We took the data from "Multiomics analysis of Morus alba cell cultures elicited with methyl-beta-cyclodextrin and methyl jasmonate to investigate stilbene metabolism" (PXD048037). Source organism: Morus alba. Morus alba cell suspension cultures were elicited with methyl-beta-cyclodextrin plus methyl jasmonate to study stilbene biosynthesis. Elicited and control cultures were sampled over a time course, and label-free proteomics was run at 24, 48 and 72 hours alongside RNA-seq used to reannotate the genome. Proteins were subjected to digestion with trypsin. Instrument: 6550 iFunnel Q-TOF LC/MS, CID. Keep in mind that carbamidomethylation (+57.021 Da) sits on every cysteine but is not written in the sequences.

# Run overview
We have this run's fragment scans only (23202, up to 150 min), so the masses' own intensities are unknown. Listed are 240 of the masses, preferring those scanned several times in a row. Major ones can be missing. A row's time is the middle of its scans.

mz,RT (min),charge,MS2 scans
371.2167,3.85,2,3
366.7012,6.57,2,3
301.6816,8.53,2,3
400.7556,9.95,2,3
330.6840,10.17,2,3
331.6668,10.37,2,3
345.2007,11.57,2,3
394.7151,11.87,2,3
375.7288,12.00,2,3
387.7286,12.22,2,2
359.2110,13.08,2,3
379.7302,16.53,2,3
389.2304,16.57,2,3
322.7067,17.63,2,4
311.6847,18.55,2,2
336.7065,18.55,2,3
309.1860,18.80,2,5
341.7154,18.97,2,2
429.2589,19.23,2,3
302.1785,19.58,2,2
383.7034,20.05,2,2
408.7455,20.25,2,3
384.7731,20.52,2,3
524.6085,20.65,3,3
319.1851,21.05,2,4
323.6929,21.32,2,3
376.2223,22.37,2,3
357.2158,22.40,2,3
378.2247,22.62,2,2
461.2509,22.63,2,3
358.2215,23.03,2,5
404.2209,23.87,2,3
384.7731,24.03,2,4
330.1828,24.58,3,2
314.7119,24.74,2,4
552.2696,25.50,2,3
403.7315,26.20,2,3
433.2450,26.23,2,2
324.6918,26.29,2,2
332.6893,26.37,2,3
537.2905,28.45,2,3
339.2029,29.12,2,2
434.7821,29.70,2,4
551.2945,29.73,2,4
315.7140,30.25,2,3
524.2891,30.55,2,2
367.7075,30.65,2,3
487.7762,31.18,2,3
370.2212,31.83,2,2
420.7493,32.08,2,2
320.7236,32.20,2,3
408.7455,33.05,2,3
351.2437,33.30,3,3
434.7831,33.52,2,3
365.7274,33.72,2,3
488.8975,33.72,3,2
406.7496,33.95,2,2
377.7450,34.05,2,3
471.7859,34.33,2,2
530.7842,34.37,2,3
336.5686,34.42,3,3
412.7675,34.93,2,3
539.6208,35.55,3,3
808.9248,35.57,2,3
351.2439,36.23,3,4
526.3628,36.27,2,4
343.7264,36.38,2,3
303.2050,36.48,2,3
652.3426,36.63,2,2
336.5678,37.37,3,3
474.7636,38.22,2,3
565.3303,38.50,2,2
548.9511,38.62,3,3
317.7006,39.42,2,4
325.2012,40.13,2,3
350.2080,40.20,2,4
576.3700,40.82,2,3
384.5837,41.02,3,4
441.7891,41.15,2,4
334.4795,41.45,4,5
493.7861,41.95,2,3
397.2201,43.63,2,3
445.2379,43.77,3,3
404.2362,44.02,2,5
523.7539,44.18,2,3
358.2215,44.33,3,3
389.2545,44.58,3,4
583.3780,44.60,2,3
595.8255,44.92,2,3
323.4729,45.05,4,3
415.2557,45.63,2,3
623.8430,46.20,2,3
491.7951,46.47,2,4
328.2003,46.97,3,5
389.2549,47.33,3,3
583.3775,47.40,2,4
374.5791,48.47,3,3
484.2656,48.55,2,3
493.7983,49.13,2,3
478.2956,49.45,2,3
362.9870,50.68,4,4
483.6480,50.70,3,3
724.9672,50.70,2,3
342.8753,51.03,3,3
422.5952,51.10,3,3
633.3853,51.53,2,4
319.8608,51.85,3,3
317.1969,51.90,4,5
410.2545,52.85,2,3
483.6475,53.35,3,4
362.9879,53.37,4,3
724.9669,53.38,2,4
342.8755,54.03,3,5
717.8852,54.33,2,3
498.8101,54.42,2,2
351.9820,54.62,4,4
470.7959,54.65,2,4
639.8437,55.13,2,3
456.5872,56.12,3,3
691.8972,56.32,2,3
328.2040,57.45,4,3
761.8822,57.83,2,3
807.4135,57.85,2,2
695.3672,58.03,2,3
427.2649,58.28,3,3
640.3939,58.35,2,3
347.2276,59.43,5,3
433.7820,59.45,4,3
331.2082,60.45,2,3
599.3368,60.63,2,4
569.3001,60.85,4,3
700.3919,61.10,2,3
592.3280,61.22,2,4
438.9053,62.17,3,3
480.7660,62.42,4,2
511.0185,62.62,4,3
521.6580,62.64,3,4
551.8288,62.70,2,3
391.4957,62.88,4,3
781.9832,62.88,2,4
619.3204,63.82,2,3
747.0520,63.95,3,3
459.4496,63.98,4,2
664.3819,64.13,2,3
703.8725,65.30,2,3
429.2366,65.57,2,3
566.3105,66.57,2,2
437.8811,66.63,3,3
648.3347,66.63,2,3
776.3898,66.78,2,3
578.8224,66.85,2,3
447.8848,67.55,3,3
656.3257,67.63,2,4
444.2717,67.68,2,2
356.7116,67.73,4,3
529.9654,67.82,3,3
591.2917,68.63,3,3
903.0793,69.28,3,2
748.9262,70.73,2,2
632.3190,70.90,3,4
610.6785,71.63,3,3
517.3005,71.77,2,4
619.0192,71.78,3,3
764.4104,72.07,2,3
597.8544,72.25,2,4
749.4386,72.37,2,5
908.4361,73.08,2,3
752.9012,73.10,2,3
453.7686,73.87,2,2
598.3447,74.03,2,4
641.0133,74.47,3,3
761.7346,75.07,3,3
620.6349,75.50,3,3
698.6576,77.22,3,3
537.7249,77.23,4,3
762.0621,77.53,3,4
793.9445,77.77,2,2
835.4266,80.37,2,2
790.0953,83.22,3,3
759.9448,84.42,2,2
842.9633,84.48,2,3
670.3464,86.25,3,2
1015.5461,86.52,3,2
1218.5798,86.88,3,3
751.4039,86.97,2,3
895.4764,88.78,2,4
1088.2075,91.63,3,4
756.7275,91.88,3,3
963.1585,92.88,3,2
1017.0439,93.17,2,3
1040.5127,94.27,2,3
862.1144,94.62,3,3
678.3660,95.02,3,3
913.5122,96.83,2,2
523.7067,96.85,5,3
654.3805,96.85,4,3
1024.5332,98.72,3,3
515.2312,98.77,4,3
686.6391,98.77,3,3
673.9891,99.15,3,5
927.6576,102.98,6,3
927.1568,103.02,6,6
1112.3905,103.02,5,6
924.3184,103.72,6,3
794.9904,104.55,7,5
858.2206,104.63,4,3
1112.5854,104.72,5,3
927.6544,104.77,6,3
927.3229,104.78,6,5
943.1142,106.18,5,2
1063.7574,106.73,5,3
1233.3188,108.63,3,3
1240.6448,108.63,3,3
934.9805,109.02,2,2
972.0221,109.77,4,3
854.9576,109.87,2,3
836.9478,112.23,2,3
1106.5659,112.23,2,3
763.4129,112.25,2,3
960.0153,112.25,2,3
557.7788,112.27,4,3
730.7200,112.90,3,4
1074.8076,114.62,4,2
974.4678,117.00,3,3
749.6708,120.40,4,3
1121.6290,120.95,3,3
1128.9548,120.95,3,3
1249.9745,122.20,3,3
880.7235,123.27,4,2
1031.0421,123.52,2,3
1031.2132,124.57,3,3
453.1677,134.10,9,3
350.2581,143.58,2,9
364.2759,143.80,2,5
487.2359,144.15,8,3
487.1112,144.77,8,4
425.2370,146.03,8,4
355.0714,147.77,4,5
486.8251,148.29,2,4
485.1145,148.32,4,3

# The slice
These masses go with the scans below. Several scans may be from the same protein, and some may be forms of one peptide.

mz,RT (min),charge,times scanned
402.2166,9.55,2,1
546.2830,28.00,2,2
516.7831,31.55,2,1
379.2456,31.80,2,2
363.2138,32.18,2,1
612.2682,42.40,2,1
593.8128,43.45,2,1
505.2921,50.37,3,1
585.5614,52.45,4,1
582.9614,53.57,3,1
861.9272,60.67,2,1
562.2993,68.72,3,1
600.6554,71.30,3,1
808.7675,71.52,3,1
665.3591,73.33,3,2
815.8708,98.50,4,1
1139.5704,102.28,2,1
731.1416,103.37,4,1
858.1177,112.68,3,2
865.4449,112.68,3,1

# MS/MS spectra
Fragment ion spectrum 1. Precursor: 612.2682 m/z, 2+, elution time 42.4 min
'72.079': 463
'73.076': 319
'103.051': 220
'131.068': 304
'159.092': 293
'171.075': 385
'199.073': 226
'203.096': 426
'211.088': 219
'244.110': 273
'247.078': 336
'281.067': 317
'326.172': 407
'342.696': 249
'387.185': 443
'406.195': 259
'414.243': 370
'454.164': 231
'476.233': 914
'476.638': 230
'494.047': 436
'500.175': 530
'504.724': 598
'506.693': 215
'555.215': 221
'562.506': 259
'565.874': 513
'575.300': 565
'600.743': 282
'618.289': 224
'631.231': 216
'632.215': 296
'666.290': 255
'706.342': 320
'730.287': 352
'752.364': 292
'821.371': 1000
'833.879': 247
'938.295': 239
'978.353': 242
Hits: {"ESWDMVAEEK": "fairly high"}
Matched peaks: 476.23 (y4), 575.30 (y5), 706.34 (y6), 821.37 (y7), 387.19 (y3-H2O), 199.07 (b2-H2O), 500.18 (b4-H2O), 730.29 (b6-H2O), 72.08 (Imm-V), 159.09 (Imm-W)

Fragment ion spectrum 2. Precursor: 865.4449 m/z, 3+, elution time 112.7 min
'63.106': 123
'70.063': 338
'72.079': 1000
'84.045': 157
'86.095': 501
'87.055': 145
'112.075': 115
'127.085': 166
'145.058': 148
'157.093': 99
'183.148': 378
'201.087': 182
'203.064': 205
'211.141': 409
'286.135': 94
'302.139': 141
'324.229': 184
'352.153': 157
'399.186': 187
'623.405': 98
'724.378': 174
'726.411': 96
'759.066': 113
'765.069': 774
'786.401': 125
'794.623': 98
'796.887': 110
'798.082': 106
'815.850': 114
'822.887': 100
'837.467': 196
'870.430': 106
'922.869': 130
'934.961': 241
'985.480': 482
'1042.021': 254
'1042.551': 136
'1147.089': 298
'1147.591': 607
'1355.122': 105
Hits: {"SDVPIITPNELAEADGLLFGFPTR with a sodium ion in place of a proton (+21.982 Da) (unlocalised)": "low"}
Matched peaks: 724.38 (y6), 837.47 (y7), 934.96 (y17++), 985.48 (y18++), 1042.02 (y19++), 1147.09 (y21++), 765.07 (y21+++), 798.08 (y22+++), 203.06 (b2), 302.14 (b3), 399.19 (b4), 726.41 (b7), 201.09 (internal AE), 324.23 (internal PII), 70.06 (Imm-P), 72.08 (Imm-V), 84.05 (Imm-E-H2O), 86.10 (Imm-L/I), 87.06 (Imm-N), 1147.59 (y21++ isotope)

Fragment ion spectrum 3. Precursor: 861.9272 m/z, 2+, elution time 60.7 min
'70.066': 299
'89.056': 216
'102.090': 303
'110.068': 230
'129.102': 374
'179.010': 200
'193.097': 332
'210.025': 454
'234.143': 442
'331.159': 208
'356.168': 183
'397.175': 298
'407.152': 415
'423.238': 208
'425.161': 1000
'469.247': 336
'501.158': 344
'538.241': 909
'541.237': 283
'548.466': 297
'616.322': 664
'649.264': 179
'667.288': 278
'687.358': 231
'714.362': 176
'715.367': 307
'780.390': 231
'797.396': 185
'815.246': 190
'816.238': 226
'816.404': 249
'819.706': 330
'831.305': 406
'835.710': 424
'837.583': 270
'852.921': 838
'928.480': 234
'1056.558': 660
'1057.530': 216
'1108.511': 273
Hits: {"(pyro)-QPSELELQQAFHQGK": "high"}
Matched peaks: 469.25 (y4), 616.32 (y5), 687.36 (y6), 1056.56 (y9), 714.36 (y12++), 425.16 (b4), 538.24 (b5), 667.29 (b6), 780.39 (b7), 129.10 (y1-H2O), 797.40 (y14-H2O++), 407.15 (b4-H2O), 852.92 (parent-H2O++), 356.17 (internal AFH), 70.07 (Imm-P), 110.07 (Imm-H)

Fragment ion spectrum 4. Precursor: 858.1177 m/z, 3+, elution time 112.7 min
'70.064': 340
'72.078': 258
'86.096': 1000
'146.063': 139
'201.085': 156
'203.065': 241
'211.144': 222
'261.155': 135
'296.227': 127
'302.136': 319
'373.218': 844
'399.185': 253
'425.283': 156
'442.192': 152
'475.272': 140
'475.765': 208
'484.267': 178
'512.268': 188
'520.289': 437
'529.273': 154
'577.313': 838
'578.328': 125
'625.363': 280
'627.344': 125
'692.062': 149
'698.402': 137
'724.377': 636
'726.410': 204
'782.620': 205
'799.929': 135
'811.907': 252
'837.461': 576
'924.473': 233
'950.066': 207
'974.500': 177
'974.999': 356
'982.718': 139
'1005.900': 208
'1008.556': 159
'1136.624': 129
Hits: {"SDVPIITPNELAEADGLLFGFPTR": "fairly high"}
Matched peaks: 373.22 (y3), 520.29 (y4), 577.31 (y5), 724.38 (y6), 837.46 (y7), 974.50 (y18++), 203.07 (b2), 302.14 (b3), 399.19 (b4), 512.27 (b5), 625.36 (b6), 726.41 (b7), 211.14 (internal PI), 442.19 (internal TPNE), 70.06 (Imm-P), 72.08 (Imm-V), 86.10 (Imm-L/I), 975.00 (y18++ isotope)

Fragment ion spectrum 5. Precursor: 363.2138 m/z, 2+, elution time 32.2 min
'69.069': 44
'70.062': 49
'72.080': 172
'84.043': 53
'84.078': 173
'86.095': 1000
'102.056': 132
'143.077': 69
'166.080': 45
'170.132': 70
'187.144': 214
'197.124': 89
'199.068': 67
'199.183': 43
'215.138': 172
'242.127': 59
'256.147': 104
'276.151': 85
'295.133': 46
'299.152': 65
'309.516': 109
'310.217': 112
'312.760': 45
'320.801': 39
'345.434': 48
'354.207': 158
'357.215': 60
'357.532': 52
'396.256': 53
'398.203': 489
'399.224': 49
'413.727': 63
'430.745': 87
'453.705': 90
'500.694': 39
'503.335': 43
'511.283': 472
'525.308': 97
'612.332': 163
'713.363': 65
Hits: unidentified

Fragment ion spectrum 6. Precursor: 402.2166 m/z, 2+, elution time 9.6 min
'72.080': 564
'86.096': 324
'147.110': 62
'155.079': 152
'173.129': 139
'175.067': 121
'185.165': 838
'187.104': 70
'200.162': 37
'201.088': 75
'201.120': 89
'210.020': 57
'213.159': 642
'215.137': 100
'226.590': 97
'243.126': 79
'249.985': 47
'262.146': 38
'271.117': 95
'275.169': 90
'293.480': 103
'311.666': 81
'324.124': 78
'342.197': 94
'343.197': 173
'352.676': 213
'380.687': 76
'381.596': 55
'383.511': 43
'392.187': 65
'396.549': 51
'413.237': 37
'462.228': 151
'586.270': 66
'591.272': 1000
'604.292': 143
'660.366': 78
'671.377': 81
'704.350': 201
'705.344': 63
Hits: {"VLEAESR": "fairly high"}
Matched peaks: 262.15 (y2), 462.23 (y4), 591.27 (y5), 704.35 (y6), 352.68 (y6++), 213.16 (b2), 342.20 (b3), 413.24 (b4), 185.17 (a2), 72.08 (Imm-V), 86.10 (Imm-L/I)

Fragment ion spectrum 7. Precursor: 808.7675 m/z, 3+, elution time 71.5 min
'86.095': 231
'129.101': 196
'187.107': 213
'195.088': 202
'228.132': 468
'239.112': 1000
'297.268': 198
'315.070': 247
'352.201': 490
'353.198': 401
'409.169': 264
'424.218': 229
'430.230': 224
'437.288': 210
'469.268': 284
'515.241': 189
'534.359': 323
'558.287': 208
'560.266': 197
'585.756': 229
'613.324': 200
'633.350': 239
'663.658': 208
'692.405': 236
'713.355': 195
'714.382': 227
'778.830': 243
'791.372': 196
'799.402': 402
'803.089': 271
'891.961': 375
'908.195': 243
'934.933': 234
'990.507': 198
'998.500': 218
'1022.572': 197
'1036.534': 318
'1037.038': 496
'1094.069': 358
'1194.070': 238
Hits: {"THLINLSDKPEWYLAVNPEGK": "fairly high"}
Matched peaks: 430.23 (y4), 714.38 (y7), 990.51 (y9), 1037.04 (y18++), 239.11 (b2), 352.20 (b3), 692.41 (b6), 1022.57 (b9), 799.40 (b13++), 129.10 (y1-H2O), 187.11 (y2-NH3), 803.09 (parent-NH3+++), 86.10 (Imm-L/I)

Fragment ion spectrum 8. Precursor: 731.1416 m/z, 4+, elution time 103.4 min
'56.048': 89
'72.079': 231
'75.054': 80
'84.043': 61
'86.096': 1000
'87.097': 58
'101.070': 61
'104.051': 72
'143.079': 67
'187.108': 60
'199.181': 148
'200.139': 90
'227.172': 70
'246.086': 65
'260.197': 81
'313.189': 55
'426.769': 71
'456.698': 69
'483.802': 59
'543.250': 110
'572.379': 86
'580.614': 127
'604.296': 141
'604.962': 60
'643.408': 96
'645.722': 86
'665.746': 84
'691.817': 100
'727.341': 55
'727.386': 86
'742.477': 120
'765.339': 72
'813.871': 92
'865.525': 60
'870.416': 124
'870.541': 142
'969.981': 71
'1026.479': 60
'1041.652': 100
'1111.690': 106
Hits: {"ILACMHGLEIGGEMNLAAGIQVAQLALK": "fairly high"}
Matched peaks: 260.20 (y2), 572.38 (y5), 643.41 (y6), 742.48 (y7), 870.54 (y8), 1111.69 (y11), 227.17 (b2), 813.87 (b15++), 870.42 (b16++), 969.98 (b19++), 483.80 (y9-NH3++), 765.34 (b7-H2O), 199.18 (a2), 313.19 (internal AQL), 72.08 (Imm-V), 84.04 (Imm-E-H2O), 86.10 (Imm-L/I), 101.07 (Imm-Q), 104.05 (Imm-M), 87.10 (Imm-L/I isotope)

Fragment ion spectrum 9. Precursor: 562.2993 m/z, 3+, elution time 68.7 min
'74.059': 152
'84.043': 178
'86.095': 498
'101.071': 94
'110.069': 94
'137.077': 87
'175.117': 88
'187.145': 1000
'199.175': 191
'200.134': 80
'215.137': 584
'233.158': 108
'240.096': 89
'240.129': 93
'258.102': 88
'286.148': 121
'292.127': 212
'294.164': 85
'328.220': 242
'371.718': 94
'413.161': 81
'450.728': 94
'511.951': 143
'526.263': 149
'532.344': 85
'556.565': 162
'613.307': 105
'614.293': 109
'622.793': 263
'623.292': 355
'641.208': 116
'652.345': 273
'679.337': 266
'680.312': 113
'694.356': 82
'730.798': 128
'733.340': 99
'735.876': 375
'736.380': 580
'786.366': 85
Hits: {"TLLLEQYDFLHHR": "fairly high"}
Matched peaks: 175.12 (y1), 622.79 (y9++), 679.34 (y10++), 735.88 (y11++), 215.14 (b2), 328.22 (b3), 294.16 (y2-H2O), 74.06 (a1), 187.15 (a2), 292.13 (internal QY), 84.04 (Imm-E-H2O), 86.10 (Imm-L/I), 101.07 (Imm-Q), 110.07 (Imm-H), 623.29 (y9++ isotope), 736.38 (y11++ isotope)

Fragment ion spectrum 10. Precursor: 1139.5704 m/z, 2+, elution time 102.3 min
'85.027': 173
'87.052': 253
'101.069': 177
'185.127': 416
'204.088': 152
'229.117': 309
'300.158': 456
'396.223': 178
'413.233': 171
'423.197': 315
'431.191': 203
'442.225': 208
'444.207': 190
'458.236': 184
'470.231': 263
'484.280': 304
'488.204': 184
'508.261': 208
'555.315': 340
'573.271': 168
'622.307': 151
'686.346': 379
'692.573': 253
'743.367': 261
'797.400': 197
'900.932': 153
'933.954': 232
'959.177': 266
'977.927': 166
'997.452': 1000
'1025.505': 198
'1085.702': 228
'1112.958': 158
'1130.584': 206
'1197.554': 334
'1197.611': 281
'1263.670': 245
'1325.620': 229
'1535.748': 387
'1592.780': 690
Hits: no reliable match

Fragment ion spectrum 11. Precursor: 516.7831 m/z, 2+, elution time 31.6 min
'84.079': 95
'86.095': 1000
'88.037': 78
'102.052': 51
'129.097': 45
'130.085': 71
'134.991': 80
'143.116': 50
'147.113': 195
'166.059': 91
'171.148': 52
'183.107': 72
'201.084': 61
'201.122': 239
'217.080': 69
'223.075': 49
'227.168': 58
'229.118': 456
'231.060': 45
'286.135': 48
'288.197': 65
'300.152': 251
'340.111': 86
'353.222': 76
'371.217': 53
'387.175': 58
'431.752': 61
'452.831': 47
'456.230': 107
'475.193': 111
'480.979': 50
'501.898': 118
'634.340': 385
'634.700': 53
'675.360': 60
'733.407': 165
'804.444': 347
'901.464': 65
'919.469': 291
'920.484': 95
Hits: {"IDAVDASTIK": "high"}
Matched peaks: 147.11 (y1), 634.34 (y6), 733.41 (y7), 804.44 (y8), 919.47 (y9), 229.12 (b2), 300.15 (b3), 130.09 (y1-NH3), 901.46 (y9-H2O), 201.12 (a2), 86.10 (Imm-L/I)

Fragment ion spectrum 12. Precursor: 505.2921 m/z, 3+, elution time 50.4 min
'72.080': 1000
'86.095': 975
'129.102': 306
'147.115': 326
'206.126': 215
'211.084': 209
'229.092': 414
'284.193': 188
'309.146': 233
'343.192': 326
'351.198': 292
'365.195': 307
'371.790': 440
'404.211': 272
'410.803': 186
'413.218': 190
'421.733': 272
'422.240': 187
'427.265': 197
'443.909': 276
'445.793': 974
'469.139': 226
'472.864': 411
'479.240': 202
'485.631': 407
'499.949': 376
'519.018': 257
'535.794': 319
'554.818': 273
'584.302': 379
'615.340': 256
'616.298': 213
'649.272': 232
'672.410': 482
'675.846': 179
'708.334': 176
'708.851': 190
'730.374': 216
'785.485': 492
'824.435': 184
Hits: {"IHHNNLLNNILAK": "fairly high"}
Matched peaks: 147.12 (y1), 672.41 (y6), 785.49 (y7), 616.30 (b5), 365.20 (b6++), 421.73 (b7++), 129.10 (y1-H2O), 413.22 (b7-NH3++), 479.24 (internal HNNL), 86.10 (Imm-L/I)

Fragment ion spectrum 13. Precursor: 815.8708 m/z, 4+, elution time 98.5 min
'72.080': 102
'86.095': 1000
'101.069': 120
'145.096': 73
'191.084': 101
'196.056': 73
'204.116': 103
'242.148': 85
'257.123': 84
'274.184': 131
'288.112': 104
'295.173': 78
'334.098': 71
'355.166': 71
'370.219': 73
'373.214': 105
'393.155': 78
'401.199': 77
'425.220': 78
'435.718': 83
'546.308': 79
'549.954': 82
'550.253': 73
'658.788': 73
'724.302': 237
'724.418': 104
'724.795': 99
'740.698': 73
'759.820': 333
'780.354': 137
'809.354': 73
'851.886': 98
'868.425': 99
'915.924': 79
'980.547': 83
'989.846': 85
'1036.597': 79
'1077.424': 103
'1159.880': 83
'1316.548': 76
Hits: {"ATDLMDDENALLQQALAMSMDDPASSHDVR": "fairly high"}
Matched peaks: 274.18 (y2), 868.43 (y8), 1316.55 (y12), 658.79 (y12++), 724.30 (y13++), 759.82 (y14++), 851.89 (y16++), 915.92 (y17++), 401.20 (b4), 145.10 (a2), 242.15 (internal LQ), 257.12 (internal QQ), 72.08 (Imm-V), 86.10 (Imm-L/I)

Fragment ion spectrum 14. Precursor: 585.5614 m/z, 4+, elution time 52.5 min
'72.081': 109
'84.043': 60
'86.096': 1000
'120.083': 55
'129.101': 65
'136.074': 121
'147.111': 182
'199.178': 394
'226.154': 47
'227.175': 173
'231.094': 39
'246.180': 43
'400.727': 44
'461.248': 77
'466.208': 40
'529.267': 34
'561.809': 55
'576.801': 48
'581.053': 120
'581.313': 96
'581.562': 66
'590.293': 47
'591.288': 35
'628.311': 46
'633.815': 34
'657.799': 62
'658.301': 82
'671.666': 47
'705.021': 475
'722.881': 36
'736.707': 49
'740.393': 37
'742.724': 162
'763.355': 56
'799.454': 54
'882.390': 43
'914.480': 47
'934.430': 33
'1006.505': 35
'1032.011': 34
Hits: {"ILTEGEKWENPKDPDEVLVK": "fairly high"}
Matched peaks: 147.11 (y1), 246.18 (y2), 799.45 (y7), 914.48 (y8), 628.31 (y16+++), 1006.51 (y17++), 705.02 (y18+++), 742.72 (y19+++), 227.18 (b2), 129.10 (y1-H2O), 561.81 (y10-NH3++), 199.18 (a2), 581.05 (parent-H2O++++), 581.31 (parent-NH3++++), 226.15 (internal PK), 72.08 (Imm-V), 84.04 (Imm-E-H2O), 86.10 (Imm-L/I), 581.56 (parent-NH3++++ isotope)

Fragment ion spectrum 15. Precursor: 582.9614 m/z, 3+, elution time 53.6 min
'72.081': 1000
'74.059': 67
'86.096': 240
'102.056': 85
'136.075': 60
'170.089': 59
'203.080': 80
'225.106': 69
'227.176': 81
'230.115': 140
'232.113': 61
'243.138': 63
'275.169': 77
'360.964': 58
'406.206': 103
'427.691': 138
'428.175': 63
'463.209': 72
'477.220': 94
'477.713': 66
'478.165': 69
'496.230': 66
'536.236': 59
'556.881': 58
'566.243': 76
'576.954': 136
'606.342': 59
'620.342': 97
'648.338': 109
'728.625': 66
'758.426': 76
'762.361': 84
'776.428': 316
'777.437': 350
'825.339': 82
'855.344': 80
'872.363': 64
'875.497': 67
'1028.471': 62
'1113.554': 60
Hits: {"TQSNPENTVGVLTMAGK": "high"}
Matched peaks: 74.06 (y1++), 275.17 (y3), 406.21 (y4), 620.34 (y6), 776.43 (y8), 875.50 (y9), 230.12 (b2), 872.36 (b8), 1028.47 (b10), 758.43 (y8-H2O), 855.34 (b8-NH3), 576.95 (parent-H2O+++), 428.18 (internal SNPE), 72.08 (Imm-V), 86.10 (Imm-L/I)

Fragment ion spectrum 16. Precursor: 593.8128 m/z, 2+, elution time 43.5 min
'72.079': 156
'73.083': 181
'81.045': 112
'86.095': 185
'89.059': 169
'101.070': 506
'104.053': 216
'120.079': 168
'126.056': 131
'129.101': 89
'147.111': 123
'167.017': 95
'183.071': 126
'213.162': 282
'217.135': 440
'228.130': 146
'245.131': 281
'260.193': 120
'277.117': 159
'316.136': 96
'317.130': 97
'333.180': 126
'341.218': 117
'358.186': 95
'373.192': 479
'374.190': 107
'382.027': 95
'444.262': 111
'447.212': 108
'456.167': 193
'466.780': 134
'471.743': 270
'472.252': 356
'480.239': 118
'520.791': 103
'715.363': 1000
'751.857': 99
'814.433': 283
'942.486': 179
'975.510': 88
Hits: {"MLQVPQDDIK": "high"}
Matched peaks: 147.11 (y1), 260.19 (y2), 715.36 (y6), 358.19 (y6++), 814.43 (y7), 942.49 (y8), 471.74 (y8++), 245.13 (b2), 373.19 (b3), 472.25 (b4), 129.10 (y1-H2O), 217.14 (a2), 444.26 (a4), 341.22 (internal LQV), 72.08 (Imm-V), 86.10 (Imm-L/I), 101.07 (Imm-Q), 104.05 (Imm-M)

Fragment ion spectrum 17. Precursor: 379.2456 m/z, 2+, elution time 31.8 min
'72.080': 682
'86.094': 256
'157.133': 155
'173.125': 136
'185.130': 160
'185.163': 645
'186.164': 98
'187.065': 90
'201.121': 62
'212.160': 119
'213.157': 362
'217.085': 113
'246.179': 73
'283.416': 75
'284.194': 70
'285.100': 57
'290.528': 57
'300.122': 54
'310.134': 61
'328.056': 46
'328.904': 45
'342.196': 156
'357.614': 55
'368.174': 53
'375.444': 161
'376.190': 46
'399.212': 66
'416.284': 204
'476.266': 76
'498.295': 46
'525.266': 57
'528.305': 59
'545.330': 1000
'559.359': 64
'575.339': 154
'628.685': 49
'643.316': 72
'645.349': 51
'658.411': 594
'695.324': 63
Hits: none found

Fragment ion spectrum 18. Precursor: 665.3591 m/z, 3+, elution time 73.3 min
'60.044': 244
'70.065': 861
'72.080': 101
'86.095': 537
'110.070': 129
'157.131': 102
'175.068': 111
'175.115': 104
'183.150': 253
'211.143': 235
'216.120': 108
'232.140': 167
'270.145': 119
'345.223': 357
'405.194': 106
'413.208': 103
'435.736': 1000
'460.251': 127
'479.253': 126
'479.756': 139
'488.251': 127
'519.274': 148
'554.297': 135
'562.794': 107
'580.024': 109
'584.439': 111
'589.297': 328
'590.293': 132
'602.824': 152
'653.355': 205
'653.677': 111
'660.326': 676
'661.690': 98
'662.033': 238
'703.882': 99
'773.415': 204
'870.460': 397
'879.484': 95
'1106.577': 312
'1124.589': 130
Hits: {"SSLLLHIDGTSPIAEDIGR": "high"}
Matched peaks: 232.14 (y2), 345.22 (y3), 460.25 (y4), 589.30 (y5), 660.33 (y6), 773.42 (y7), 870.46 (y8), 435.74 (y8++), 479.25 (y9++), 879.48 (b8), 1124.59 (b11), 562.79 (b11++), 270.15 (b3-H2O), 1106.58 (b11-H2O), 60.04 (a1), 183.15 (internal PI-CO), 211.14 (internal PI), 70.07 (Imm-P), 86.10 (Imm-L/I), 110.07 (Imm-H), 479.76 (y9++ isotope)

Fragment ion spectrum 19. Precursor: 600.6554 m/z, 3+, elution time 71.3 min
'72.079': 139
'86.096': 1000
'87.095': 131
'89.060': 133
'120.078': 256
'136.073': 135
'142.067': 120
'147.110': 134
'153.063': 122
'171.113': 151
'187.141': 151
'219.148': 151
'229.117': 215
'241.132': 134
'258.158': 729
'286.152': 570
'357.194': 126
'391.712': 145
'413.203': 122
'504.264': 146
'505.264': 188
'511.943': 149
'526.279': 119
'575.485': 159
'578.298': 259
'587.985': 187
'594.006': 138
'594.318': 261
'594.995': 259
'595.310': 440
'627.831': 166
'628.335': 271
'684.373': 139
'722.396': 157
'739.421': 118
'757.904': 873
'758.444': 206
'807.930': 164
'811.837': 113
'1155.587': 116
Hits: {"WVAAINTTFDHIGGGLK": "low"}
Matched peaks: 147.11 (y1), 722.40 (y14++), 757.90 (y15++), 286.15 (b2), 357.19 (b3), 258.16 (a2), 171.11 (internal VA), 72.08 (Imm-V), 86.10 (Imm-L/I), 120.08 (Imm-F)

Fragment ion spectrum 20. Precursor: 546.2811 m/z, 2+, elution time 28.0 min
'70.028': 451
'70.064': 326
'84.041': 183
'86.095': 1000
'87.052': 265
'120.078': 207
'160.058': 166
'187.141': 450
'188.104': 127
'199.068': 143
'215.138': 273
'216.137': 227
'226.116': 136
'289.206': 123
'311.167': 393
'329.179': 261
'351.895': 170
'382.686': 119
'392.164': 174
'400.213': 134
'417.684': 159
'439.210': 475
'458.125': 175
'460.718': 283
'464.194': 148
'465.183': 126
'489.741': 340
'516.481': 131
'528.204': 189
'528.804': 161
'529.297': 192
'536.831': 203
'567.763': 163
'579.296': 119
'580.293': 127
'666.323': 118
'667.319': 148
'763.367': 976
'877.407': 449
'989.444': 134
Hits: {"LTNPSFQER": "high"}
Matched peaks: 579.30 (y4), 666.32 (y5), 763.37 (y6), 877.41 (y7), 439.21 (y7++), 489.74 (y8++), 215.14 (b2), 329.18 (b3), 311.17 (b3-H2O), 187.14 (a2), 70.06 (Imm-P), 86.10 (Imm-L/I)

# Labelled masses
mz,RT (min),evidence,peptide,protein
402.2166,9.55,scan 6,VLEAESR,peptidylprolyl isomerase (W9RDP0)
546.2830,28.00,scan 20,LTNPSFQER,UBX domain-containing protein 1 (W9RP67)
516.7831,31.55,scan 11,IDAVDASTIK,mitochondrial processing peptidase (W9QID6)
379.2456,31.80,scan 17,unassigned,-
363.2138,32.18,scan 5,unassigned,-
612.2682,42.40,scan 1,ESWDMVAEEK,peptidylprolyl isomerase (W9RDP0)
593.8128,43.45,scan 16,MLQVPQDDIK,Outer envelope pore protein 37 (W9RFB9)
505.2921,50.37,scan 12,IHHNNLLNNILAK,Branched-chain-amino-acid aminotransferase-like protein 2 (W9S953)
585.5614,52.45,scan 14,ILTEGEKWENPKDPDEVLVK,peptidylprolyl isomerase (W9RDP0)
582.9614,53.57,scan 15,TQSNPENTVGVLTMAGK,26S proteasome non-ATPase regulatory subunit 4 homolog (W9T0R3)
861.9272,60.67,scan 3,(pyro)-QPSELELQQAFHQGK,NAD(P)H dehydrogenase (quinone) (W9S6S3)
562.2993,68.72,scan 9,TLLLEQYDFLHHR,Putative sarcosine oxidase (W9S9T8)
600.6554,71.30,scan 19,WVAAINTTFDHIGGGLK (uncertain),"ATPase family AAA domain-containing protein 3 (W9R6N2), if the peptide is right"
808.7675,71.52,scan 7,THLINLSDKPEWYLAVNPEGK,Glutathione S-transferase (W9RCX8)
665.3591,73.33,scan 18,SSLLLHIDGTSPIAEDIGR,mitochondrial processing peptidase (W9QID6)
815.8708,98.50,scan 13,ATDLMDDENALLQQALAMSMDDPASSHDVR,26S proteasome non-ATPase regulatory subunit 4 homolog (W9T0R3)
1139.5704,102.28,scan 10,unassigned,-
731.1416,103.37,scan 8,ILACMHGLEIGGEMNLAAGIQVAQLALK,26S proteasome non-ATPase regulatory subunit 4 homolog (W9T0R3)
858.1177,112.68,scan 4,SDVPIITPNELAEADGLLFGFPTR,NAD(P)H dehydrogenase (quinone) (W9S6S3)
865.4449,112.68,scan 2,SDVPIITPNELAEADGLLFGFPTR + a sodium ion in place of a proton (+21.982 Da) (site open) (only a guess),"NAD(P)H dehydrogenase (quinone) (W9S6S3), if the peptide is right"

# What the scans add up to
- Scans 1, 6 and 14: 3 peptides of peptidylprolyl isomerase (L484_015821, W9RDP0, Morus notabilis). These scans cover residues 161-180, 368-377 and 456-462 of its 547 residues.
- Scans 3 and 4: 2 peptides of NAD(P)H dehydrogenase (quinone) (L484_004996, W9S6S3, Morus notabilis). These scans cover residues 47-70 and 165-179 of its 192 residues. Scan 2 may belong here too.
- Scans 8, 13 and 15: 3 peptides of 26S proteasome non-ATPase regulatory subunit 4 homolog (L484_026664, W9T0R3, Morus notabilis). These scans cover residues 41-57, 72-99 and 286-315 of its 405 residues.
- Scans 11 and 18: 2 peptides of mitochondrial processing peptidase (L484_021009, W9QID6, Morus notabilis). These scans cover residues 451-469 and 487-496 of its 534 residues.